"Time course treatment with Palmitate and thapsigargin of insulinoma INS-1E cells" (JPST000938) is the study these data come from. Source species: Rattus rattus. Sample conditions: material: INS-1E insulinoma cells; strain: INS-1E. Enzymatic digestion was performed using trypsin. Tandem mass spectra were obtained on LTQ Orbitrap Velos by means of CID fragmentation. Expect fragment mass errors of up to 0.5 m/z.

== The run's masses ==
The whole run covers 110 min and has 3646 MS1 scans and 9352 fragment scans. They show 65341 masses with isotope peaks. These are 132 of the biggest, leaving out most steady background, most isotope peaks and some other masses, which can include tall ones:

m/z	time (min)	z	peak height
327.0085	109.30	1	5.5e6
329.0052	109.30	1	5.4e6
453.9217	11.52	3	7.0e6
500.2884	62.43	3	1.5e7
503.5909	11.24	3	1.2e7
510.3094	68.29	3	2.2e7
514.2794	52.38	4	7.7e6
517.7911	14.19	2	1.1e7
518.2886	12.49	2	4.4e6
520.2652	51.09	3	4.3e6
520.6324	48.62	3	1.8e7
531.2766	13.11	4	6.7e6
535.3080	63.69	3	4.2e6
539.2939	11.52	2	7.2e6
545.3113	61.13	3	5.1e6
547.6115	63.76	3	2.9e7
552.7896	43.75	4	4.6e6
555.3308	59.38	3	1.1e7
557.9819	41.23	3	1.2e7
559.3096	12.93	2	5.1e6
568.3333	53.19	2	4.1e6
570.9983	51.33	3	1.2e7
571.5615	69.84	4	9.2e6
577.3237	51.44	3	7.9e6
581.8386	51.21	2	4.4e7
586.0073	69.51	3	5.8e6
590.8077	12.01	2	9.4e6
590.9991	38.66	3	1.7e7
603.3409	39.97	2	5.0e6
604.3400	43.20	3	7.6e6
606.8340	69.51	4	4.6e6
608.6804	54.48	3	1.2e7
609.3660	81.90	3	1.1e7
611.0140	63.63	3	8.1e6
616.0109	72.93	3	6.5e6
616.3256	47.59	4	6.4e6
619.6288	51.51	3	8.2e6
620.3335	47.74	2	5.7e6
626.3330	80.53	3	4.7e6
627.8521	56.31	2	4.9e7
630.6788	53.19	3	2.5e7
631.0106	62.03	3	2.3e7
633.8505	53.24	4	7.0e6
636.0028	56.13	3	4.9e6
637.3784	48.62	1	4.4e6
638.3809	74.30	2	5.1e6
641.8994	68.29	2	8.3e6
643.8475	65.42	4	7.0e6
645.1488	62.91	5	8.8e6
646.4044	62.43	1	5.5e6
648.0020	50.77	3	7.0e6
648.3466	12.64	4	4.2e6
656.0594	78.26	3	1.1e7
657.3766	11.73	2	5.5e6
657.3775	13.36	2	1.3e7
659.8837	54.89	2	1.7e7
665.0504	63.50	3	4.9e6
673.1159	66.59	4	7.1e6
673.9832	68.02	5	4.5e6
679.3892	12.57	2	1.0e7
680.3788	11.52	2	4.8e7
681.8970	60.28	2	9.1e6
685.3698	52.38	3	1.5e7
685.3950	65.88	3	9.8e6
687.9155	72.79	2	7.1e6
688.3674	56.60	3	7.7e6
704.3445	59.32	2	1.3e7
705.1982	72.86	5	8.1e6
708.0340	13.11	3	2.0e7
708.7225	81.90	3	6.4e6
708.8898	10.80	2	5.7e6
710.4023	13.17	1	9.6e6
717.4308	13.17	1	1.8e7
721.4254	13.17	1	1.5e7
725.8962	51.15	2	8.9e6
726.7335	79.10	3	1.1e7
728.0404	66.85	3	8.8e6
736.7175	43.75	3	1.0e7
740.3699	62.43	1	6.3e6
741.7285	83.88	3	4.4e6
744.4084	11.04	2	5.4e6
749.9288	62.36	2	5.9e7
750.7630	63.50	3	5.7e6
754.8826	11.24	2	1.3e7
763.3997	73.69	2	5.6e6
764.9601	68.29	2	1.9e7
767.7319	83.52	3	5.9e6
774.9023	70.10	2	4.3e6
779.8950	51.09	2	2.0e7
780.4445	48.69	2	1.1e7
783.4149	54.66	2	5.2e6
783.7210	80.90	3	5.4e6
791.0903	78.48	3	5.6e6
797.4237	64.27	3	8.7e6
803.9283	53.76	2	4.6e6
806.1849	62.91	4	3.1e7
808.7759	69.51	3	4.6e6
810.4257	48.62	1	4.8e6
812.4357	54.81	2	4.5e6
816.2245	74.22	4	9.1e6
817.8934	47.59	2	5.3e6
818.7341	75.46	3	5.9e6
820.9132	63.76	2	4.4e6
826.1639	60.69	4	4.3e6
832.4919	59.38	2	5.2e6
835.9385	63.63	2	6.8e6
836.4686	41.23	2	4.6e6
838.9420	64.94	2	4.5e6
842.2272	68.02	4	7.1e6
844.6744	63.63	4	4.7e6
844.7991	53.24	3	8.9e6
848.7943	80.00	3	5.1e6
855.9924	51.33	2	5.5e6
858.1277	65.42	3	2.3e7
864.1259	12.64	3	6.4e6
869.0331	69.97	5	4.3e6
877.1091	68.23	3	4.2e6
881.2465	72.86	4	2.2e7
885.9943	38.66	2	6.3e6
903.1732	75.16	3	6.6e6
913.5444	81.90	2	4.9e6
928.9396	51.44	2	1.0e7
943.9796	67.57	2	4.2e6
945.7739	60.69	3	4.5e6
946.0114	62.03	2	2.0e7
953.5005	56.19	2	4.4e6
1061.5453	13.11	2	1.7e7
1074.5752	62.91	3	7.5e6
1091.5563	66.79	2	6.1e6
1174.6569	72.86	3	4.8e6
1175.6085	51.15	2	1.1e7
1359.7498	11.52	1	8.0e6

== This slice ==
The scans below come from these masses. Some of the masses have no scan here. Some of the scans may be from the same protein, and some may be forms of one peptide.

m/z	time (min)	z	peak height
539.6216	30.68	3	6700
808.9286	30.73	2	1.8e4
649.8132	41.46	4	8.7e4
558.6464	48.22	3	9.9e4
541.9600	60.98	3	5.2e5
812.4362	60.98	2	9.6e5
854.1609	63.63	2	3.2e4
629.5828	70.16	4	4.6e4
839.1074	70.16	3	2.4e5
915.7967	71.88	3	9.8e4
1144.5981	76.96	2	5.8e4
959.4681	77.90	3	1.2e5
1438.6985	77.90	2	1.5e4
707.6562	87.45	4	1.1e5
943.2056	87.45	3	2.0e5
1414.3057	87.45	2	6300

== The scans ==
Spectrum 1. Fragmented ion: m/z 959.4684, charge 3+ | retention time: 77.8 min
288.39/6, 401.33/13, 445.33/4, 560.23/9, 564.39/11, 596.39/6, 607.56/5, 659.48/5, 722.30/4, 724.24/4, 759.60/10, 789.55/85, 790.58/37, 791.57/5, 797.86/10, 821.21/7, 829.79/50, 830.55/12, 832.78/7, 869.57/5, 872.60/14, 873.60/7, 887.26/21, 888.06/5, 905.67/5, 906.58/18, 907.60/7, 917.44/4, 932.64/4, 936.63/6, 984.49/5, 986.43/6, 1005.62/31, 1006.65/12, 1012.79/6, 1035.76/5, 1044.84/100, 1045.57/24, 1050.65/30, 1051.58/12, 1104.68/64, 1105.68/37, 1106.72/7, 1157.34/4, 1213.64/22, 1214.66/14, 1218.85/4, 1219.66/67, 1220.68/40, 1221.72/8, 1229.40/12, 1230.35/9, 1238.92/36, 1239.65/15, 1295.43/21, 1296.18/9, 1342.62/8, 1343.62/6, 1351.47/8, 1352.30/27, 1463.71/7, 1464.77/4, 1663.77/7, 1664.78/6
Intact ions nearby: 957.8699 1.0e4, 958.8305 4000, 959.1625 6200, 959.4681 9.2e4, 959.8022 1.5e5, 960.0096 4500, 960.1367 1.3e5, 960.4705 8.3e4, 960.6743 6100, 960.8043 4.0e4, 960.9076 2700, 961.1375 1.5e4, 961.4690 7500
Peaks accounted for: b14²⁺ = 1044.84; y6 = 789.55; b7 = 1219.66; b6 = 1104.68; y13²⁺ = 829.79; b7 13C = 1220.68; y6 13C = 790.58; b6 13C = 1105.68; b17²⁺ = 1238.92; b5 = 1005.62; y8 = 1050.65; y9 = 1213.64; b18²⁺ = 1295.43; y14²⁺ = 887.26; b4 = 906.58; y9 13C = 1214.66; y3 = 401.33; y8 13C = 1051.58; b5 13C = 1006.65; y4 = 564.39; b19²⁺ = 1351.47; b9 = 1463.71; b11 = 1663.77; b4 13C = 907.60; b2 = 596.39; b11 13C = 1664.78; y2 = 288.39; y9²⁺ = 607.56; b14-H2O²⁺ = 1035.76; b16²⁺ = 1157.34; b9 13C = 1464.77
Peptide matches:
1. (+304.21)-YQYFVVDPM(+15.99)AEYNM(+15.99)PQYILR (confidence 99%)

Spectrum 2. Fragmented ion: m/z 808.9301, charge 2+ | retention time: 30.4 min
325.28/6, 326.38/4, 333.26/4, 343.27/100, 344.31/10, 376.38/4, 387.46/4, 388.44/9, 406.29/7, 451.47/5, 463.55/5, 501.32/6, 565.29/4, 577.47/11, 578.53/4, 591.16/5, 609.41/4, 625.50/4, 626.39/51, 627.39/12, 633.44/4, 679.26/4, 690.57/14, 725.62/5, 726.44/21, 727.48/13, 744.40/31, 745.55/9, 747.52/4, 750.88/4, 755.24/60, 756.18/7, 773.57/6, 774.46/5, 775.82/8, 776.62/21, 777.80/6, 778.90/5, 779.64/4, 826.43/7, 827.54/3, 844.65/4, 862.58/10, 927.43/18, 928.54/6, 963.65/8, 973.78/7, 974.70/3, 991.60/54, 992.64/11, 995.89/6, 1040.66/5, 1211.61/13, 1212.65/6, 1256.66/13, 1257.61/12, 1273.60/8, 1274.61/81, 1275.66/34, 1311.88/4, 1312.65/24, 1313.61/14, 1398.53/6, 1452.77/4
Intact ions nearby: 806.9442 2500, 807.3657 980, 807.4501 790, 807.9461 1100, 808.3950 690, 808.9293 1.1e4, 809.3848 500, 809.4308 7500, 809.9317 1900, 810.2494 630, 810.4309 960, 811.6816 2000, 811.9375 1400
Peaks accounted for: y3 = 343.27; b10 = 1274.61; y7 = 755.24; b7 = 991.60; y6 = 626.39; b10 13C = 1275.66; y9 = 927.43; b4 = 690.57; b10-H2O = 1256.66; y12 = 1211.61; b10-H2O 13C = 1257.61; y6 13C = 627.39; b3 = 577.47; b7 13C = 992.64; b6 = 862.58; a7 = 963.65; b1 = 406.29; y8 = 826.43; y7 13C = 756.18; y12 13C = 1212.65; y9 13C = 928.54; y3-H2O = 325.28; b5-H2O = 773.57; y10 = 1040.66; y6-NH3 = 609.41; b6-H2O = 844.65; b3 13C = 578.53; y8 13C = 827.54
Peptide matches:
1. (+304.21)-TGNLTAEPADPAR (confidence 99%)

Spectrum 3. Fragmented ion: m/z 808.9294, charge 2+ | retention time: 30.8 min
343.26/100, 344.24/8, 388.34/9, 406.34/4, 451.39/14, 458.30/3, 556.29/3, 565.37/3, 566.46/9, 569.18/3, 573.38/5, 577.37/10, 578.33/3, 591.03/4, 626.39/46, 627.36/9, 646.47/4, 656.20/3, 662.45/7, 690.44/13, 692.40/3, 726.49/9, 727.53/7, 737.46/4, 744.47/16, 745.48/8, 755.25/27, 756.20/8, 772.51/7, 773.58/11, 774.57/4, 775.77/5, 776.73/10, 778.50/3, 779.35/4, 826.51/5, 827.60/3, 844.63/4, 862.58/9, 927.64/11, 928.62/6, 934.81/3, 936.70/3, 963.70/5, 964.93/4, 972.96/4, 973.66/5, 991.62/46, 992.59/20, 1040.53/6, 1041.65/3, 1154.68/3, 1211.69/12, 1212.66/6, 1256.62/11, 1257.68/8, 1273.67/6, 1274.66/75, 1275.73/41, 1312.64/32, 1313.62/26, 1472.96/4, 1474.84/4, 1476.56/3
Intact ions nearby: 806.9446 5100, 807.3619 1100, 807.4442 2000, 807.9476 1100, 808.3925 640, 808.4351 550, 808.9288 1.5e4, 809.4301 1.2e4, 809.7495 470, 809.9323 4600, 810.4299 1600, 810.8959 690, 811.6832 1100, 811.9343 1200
The same precursor as scan 2 and at about the same time. Shared peaks include scan 2's b10, y3, y6, y7, y8, y9, y10 and y12.
Peaks accounted for: y3 = 343.26; b10 = 1274.66; b7 = 991.62; y6 = 626.39; b10 13C = 1275.73; y7 = 755.25; b7 13C = 992.59; b4 = 690.44; y12 = 1211.69; y9 = 927.64; b5-H2O = 773.58; b10-H2O = 1256.62; b3 = 577.37; b6 = 862.58; y6 13C = 627.36; y7 13C = 756.20; a4 = 662.45; y9 13C = 928.62; y12 13C = 1212.66; y10 = 1040.53; y8 = 826.51; b7-H2O = 973.66; y7-H2O = 737.46; b1 = 406.34; b6-H2O = 844.63; y11 = 1154.68; y4 = 458.30; y10 13C = 1041.65; b3 13C = 578.33; y8 13C = 827.60
Peptide matches:
1. (+304.21)-TGNLTAEPADPAR (confidence 99%)

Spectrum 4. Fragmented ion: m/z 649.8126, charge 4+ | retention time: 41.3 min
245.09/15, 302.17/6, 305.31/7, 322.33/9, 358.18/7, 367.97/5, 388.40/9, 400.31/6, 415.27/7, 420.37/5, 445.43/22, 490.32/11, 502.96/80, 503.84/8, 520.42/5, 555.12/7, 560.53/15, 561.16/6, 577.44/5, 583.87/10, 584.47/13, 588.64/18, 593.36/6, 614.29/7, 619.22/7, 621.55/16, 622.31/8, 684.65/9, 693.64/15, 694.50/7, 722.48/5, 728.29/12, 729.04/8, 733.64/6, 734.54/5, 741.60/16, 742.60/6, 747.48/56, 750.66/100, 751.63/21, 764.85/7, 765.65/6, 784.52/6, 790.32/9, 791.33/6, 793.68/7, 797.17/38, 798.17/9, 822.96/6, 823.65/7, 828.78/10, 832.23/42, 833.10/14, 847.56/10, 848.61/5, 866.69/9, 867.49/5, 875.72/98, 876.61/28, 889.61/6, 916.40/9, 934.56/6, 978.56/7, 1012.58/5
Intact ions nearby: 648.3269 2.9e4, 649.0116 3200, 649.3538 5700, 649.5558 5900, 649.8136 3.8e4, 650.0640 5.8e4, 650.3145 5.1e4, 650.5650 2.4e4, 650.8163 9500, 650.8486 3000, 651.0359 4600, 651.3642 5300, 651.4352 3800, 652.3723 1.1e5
Peaks accounted for: y12²⁺ = 750.66; y14²⁺ = 875.72; y8²⁺ = 502.96; y16³⁺ = 747.48; y13²⁺ = 832.23; b11²⁺ = 797.17; y7²⁺ = 445.43; y11²⁺ = 693.64; y9²⁺ = 560.53; y15³⁺ = 728.29; y18³⁺ = 828.78; b5 = 847.56; y17³⁺ = 790.32; b6-H2O = 916.40; b3 = 358.18; b4 = 415.27; y3 = 400.31; y7 = 889.61; b6 = 934.56; b5 13C = 848.61
Peptide matches:
1. (+42.01)-ADEGK(+304.21)SYNEHDDRVSFPQR (confidence 99%)

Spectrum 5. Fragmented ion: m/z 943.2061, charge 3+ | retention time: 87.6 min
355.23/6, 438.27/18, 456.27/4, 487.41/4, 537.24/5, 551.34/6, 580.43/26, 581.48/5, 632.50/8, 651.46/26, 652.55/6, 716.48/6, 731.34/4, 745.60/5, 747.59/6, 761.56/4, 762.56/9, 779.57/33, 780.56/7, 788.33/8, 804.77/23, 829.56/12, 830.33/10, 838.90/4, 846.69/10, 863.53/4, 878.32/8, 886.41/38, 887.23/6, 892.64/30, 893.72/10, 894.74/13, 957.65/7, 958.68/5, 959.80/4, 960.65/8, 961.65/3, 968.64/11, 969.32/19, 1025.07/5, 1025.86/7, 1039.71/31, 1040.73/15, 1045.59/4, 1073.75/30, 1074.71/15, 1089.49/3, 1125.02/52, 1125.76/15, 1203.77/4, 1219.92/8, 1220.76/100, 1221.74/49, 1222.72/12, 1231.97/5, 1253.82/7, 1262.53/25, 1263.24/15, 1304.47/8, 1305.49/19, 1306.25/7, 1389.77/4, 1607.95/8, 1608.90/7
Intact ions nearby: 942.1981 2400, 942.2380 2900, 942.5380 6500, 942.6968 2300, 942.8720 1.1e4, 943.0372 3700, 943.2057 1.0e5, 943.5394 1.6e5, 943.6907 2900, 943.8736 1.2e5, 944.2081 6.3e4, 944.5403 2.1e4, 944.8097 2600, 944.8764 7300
Peaks accounted for: b8 = 1220.76; b17²⁺ = 1125.02; b8 13C = 1221.74; b13-H2O²⁺ = 886.41; y4 = 779.57; y6 = 1039.71; y5 = 892.64; b7 = 1073.75; y2 = 580.43; y3 = 651.46; y11²⁺ = 804.77; b7 13C = 1074.71; y6 13C = 1040.73; b12-H2O²⁺ or b5-NH3 = 829.56; b14²⁺ = 968.64; b5 = 846.69; y5 13C = 893.72; y4-NH3 = 762.56; y12²⁺ = 878.32; y11 = 1607.95; b6 = 960.65; y4 13C = 780.56; y8 = 1253.82; y11 13C = 1608.90; y3 13C = 652.55; b4 = 747.59; y2 13C = 581.48; b8-NH3 = 1203.77; b2-H2O = 487.41; y4-H2O = 761.56; b6 13C = 961.65
Peptide matches:
1. (+304.21)-SLLEVNLFPQETLFLQAK(+304.21)E (confidence 99%)

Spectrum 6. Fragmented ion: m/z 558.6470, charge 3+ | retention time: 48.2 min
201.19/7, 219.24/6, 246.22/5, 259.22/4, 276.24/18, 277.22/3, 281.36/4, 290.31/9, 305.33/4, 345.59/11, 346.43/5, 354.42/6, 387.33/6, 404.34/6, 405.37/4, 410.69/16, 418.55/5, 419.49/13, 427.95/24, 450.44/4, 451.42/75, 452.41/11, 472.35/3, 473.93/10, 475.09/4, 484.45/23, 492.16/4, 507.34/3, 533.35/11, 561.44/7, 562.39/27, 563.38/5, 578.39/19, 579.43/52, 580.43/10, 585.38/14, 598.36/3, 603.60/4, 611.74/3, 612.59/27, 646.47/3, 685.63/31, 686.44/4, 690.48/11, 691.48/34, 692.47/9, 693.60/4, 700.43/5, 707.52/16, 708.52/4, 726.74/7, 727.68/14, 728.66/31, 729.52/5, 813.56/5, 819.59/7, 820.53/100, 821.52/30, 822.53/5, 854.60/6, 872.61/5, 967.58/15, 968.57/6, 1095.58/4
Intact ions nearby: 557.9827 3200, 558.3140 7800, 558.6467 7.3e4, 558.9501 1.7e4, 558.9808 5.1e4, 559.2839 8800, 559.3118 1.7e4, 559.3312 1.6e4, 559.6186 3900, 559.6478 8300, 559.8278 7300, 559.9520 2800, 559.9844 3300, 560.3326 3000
Peaks accounted for: b5 = 820.53; y1 = 451.42; y2 = 579.43; b4 = 691.48; b5 13C = 821.52; y2-NH3 = 562.39; b8²⁺ = 612.59; y4²⁺ = 427.95; b6²⁺ = 484.45; b3 = 578.39; y3 = 707.52; b5²⁺ = 410.69; b6 = 967.58; y1 13C = 452.41; y3-NH3 = 690.48; y2 13C = 580.43; b4 13C = 692.47; y2²⁺ = 290.31; y3²⁺ = 354.42; b6 13C = 968.57; y4 = 854.60; y2-NH3 13C = 563.38; y3 13C = 708.52; b7 = 1095.58; b2 = 507.34
Peptide matches:
1. (+304.21)-SDALEFQQK(+304.21) (confidence 99%)

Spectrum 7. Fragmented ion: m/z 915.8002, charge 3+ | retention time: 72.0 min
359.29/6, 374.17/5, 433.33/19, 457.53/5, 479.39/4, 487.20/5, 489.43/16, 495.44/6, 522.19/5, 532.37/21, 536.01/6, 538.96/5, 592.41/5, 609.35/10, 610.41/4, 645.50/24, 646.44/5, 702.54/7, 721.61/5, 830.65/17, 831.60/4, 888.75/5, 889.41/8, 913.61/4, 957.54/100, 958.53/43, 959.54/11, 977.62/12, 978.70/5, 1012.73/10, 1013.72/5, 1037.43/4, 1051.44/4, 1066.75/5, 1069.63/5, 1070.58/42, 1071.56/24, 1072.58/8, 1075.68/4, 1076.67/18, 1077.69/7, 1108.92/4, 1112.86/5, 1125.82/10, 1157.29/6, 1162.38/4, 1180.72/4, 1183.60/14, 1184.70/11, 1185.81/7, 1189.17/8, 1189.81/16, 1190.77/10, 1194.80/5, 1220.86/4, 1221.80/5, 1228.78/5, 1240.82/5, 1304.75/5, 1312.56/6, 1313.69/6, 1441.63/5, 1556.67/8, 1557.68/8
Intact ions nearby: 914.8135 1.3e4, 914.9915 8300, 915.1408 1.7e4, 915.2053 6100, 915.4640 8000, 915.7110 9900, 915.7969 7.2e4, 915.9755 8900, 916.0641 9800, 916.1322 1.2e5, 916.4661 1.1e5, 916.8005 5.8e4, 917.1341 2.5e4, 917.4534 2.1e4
Peaks accounted for: y9 = 957.54; y10 = 1070.58; b3 = 645.50; y10 13C = 1071.56; b2 = 532.37; b1 = 433.33; b7 = 1076.67; b5 = 830.65; b6²⁺ = 489.43; b8 = 1189.81; y11 = 1183.60; b6 = 977.62; y11 13C = 1184.70; y5 = 609.35; b8 13C = 1190.77; y14 = 1556.67; y14 13C = 1557.68; b7 13C = 1077.69; b4 = 702.54; y12 = 1312.56; y10²⁺ = 536.01; y12 13C = 1313.69; y21²⁺ = 1157.29; y3 = 359.29; y13 = 1441.63; b20-H2O²⁺ = 1228.78; b9 = 1304.75; b3 13C = 646.44; y4 = 522.19; b18²⁺ = 1112.86; b6 13C = 978.70; y13²⁺ = 721.61; y9²⁺ = 479.39; b5 13C = 831.60; y5 13C = 610.41
Peptide matches:
1. (+304.21)-QVLGQM(+15.99)VIDEELLGD(-18.01)GHSYSPR (confidence 70%)
2. (+304.21)-QVLGQM(+15.99)VIDEELLGDGHS(-18.01)YSPR (confidence 15%)
Positional isomers that this scan does not fully resolve.

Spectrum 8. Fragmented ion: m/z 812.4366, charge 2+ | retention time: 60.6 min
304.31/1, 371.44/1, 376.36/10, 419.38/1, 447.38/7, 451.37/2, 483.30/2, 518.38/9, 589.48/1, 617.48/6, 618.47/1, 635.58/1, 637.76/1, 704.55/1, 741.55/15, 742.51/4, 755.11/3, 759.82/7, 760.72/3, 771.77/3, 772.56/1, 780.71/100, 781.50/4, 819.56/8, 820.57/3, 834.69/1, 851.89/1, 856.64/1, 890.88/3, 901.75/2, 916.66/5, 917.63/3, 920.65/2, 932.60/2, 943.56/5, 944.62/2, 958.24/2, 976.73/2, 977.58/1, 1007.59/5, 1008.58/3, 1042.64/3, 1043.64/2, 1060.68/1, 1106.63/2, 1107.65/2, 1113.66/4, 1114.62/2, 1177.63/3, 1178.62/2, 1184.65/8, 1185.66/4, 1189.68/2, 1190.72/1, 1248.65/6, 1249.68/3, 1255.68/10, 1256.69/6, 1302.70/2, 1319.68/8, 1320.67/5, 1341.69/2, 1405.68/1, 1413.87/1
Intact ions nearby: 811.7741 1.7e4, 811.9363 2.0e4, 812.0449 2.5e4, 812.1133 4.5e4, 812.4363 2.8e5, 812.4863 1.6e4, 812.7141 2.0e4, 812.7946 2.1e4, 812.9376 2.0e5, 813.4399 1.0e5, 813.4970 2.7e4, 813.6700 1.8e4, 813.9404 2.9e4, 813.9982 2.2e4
Peaks accounted for: b1 = 376.36; b3 = 518.38; b6 = 819.56; b2 = 447.38; b4 = 617.48; y11 = 1248.65; y8 = 1007.59; b8-H2O = 1042.64; y10 = 1177.63; y11 13C = 1249.68; b6 13C = 820.57; y8 13C = 1008.58; b9 = 1189.68; y9 = 1106.63; y10 13C = 1178.62; b7 = 932.60; b9 13C = 1190.72; b8 = 1060.68; b4 13C = 618.47
Peptide matches:
1. (+304.21)-AAAVSDIQELM(+15.99)R (confidence 99%)

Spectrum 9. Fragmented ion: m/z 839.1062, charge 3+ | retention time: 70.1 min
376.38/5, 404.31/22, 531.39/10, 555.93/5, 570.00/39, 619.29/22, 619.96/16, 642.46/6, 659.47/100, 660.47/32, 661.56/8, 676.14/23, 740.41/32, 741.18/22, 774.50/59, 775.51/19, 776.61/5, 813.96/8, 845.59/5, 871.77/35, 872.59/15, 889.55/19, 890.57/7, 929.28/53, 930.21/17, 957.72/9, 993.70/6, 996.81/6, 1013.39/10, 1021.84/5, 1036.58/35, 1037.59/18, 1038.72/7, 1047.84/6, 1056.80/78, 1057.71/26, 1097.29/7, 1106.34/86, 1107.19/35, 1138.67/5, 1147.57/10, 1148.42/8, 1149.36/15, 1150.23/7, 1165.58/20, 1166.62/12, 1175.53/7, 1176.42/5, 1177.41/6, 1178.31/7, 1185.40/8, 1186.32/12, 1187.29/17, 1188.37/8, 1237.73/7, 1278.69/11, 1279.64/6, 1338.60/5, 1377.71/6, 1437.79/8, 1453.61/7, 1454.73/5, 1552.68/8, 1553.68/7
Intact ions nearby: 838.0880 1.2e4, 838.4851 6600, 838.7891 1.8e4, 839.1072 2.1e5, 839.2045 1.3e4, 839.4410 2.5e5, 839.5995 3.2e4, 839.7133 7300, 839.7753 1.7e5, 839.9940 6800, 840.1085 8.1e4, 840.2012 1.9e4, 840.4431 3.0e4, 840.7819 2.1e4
Peaks accounted for: y7 = 659.47; y19²⁺ = 1056.80; y8 = 774.50; b13²⁺ = 929.28; b7²⁺ = 570.00; b12²⁺ = 871.77; y10 = 1036.58; b10²⁺ = 740.41; y7 13C = 660.47; b9²⁺ = 676.14; b8²⁺ = 619.29; b1 = 404.31; y11 = 1165.58; y8 13C = 775.51; y9 = 889.55; y10 13C = 1037.59; y11 13C = 1166.62; y12 = 1278.69; y18²⁺ = 1013.39; y5 = 531.39; y11-H2O = 1147.57; b14²⁺ = 957.72; b11²⁺ = 813.96; y11-H2O 13C = 1148.42; y9 13C = 890.57; b8 = 1237.73; y7-NH3 = 642.46; y13 = 1377.71; y12 13C = 1279.64; a1 = 376.38; b16²⁺ = 1021.84; b7 = 1138.67; b5-NH3 = 845.59
Peptide matches:
1. (+304.21)-VSSQRFEVIEFDDGAGSVLR (confidence 99%)

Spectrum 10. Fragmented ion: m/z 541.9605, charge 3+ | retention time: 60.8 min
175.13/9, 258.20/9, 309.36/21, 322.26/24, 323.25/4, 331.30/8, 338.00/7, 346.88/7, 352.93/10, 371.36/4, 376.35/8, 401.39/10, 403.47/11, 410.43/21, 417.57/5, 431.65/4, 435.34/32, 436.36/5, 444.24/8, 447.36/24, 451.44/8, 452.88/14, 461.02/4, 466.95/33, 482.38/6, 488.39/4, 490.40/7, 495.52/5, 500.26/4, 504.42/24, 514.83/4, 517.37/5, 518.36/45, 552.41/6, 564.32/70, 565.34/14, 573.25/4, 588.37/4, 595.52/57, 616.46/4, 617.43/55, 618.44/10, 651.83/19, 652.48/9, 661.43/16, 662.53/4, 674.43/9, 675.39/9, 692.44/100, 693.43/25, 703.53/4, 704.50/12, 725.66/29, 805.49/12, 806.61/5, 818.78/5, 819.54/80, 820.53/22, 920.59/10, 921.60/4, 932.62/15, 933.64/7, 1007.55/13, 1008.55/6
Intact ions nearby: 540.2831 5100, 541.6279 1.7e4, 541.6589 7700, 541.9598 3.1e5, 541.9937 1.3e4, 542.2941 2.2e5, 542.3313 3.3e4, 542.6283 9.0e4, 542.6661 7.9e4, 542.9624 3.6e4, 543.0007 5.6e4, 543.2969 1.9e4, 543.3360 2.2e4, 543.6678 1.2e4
Same neutral mass as scan 8, at another charge and at about the same time. Shared peaks include that scan's b1, b2, b3, b4, b6, b7 and y8.
Peaks accounted for: y5 = 692.44; b6 = 819.54; y4 = 564.32; b9²⁺ = 595.52; b4 = 617.43; b3 = 518.36; b7²⁺ = 466.95; y3 = 435.34; b11²⁺ = 725.66; y5 13C = 693.43; y8²⁺ = 504.42; b2 = 447.36; y2 = 322.26; b6 13C = 820.53; b4²⁺ = 309.36; b6²⁺ = 410.43; b10²⁺ = 651.83; b7 = 932.62; y4 13C = 565.34; y8 = 1007.55; b5 = 704.50; y6 = 805.49; y6²⁺ = 403.47; b6-H2O²⁺ = 401.39; b5²⁺ = 352.93; b4 13C = 618.44; y7 = 920.59; y5-H2O = 674.43; y1 = 175.13; b1 = 376.35; a3 = 490.40; y5²⁺ = 346.88; b7 13C = 933.64; y8 13C = 1008.55; y3 13C = 436.36; y6 13C = 806.61; y7 13C = 921.60; y7²⁺ = 461.02
Peptide matches:
1. (+304.21)-AAAVSDIQELM(+15.99)R (confidence 99%)

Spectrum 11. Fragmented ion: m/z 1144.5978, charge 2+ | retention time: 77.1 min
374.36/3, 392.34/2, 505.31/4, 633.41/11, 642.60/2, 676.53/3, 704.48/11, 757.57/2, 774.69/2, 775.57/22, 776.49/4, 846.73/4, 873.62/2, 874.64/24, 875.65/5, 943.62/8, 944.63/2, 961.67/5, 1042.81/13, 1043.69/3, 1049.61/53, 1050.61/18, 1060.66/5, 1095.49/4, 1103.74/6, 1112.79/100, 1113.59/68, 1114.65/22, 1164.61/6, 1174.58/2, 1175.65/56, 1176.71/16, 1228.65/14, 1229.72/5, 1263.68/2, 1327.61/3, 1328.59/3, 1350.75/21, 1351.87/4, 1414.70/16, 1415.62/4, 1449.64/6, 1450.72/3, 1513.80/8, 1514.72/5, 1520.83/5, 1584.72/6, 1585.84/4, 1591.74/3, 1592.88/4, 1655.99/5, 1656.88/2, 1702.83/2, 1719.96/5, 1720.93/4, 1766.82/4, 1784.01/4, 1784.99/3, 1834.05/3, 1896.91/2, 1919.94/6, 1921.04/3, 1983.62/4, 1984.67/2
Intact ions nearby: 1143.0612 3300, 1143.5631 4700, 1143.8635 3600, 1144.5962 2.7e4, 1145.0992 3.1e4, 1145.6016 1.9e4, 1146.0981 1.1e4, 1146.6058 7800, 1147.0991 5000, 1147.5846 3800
Peaks accounted for: y9 = 1113.59; b9 = 1175.65; b6 = 874.64; y9 13C = 1114.65; b5 = 775.57; b9 13C = 1176.71; y12 = 1414.70; y10 = 1228.65; b8-H2O = 1042.81; b3 = 633.41; b4 = 704.48; b7-H2O = 943.62; y13 = 1513.80; y14 = 1584.72; b7 = 961.67; y15 = 1655.99; b8 = 1060.66; y13 13C = 1514.72; y10 13C = 1229.72; b6 13C = 875.65; y12 13C = 1415.62; b2 = 505.31; y9-H2O = 1095.49; y16 = 1784.01; a6 = 846.73; b5 13C = 776.49; y16-NH3 = 1766.82; y14 13C = 1585.84; y11 = 1327.61; y11 13C = 1328.59; a4 = 676.53; y16 13C = 1784.99; y15 13C = 1656.88; b1 = 392.34; y17 = 1896.91
Peptide matches:
1. (+304.21)-SIQAAVSVDPFYEM(+15.99)LAAR (confidence 99%)

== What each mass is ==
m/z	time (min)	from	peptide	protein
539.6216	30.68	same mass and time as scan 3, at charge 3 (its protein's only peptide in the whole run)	(+304.21)-TGNLTAEPADPAR	Cdan1 (rests on one peptide)
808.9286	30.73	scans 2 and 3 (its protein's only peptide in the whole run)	(+304.21)-TGNLTAEPADPAR	Cdan1 (rests on one peptide)
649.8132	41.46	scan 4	(+42.01)-ADEGK(+304.21)SYNEHDDRVSFPQR	Nxf1
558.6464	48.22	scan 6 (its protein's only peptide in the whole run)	(+304.21)-SDALEFQQK(+304.21)	Fyco1 (rests on one peptide)
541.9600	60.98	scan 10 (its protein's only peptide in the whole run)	(+304.21)-AAAVSDIQELM(+15.99)R	Psmd9 (rests on one peptide)
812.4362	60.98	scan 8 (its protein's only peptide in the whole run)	(+304.21)-AAAVSDIQELM(+15.99)R	Psmd9 (rests on one peptide)
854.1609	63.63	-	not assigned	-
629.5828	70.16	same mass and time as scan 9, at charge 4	(+304.21)-VSSQRFEVIEFDDGAGSVLR	Ptprf
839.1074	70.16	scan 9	(+304.21)-VSSQRFEVIEFDDGAGSVLR	Ptprf
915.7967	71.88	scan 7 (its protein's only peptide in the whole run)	(+304.21)-QVLGQM(+15.99)VIDEELLGD(-18.01)GHSYSPR (site uncertain)	Psmb4 (rests on one peptide)
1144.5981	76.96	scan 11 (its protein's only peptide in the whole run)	(+304.21)-SIQAAVSVDPFYEM(+15.99)LAAR	Cyth2 (rests on one peptide)
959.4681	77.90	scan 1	(+304.21)-YQYFVVDPM(+15.99)AEYNM(+15.99)PQYILR	Ptprf (or a close relative)
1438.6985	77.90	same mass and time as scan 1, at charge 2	(+304.21)-YQYFVVDPM(+15.99)AEYNM(+15.99)PQYILR	Ptprf (or a close relative)
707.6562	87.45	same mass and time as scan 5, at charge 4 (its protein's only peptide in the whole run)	(+304.21)-SLLEVNLFPQETLFLQAK(+304.21)E	Faf1 (rests on one peptide)
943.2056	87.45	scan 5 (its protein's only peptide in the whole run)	(+304.21)-SLLEVNLFPQETLFLQAK(+304.21)E	Faf1 (rests on one peptide)
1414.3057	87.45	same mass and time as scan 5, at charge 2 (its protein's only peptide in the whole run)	(+304.21)-SLLEVNLFPQETLFLQAK(+304.21)E	Faf1 (rests on one peptide)

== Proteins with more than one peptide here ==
- Scans 1 and 9: 2 peptides of Receptor-type tyrosine-protein phosphatase F (Ptprf, Q64604, Rattus norvegicus). These scans cover residues 73-92 and 1752-1771 of its 1898 residues. 1 of the peptides could also come from a close relative.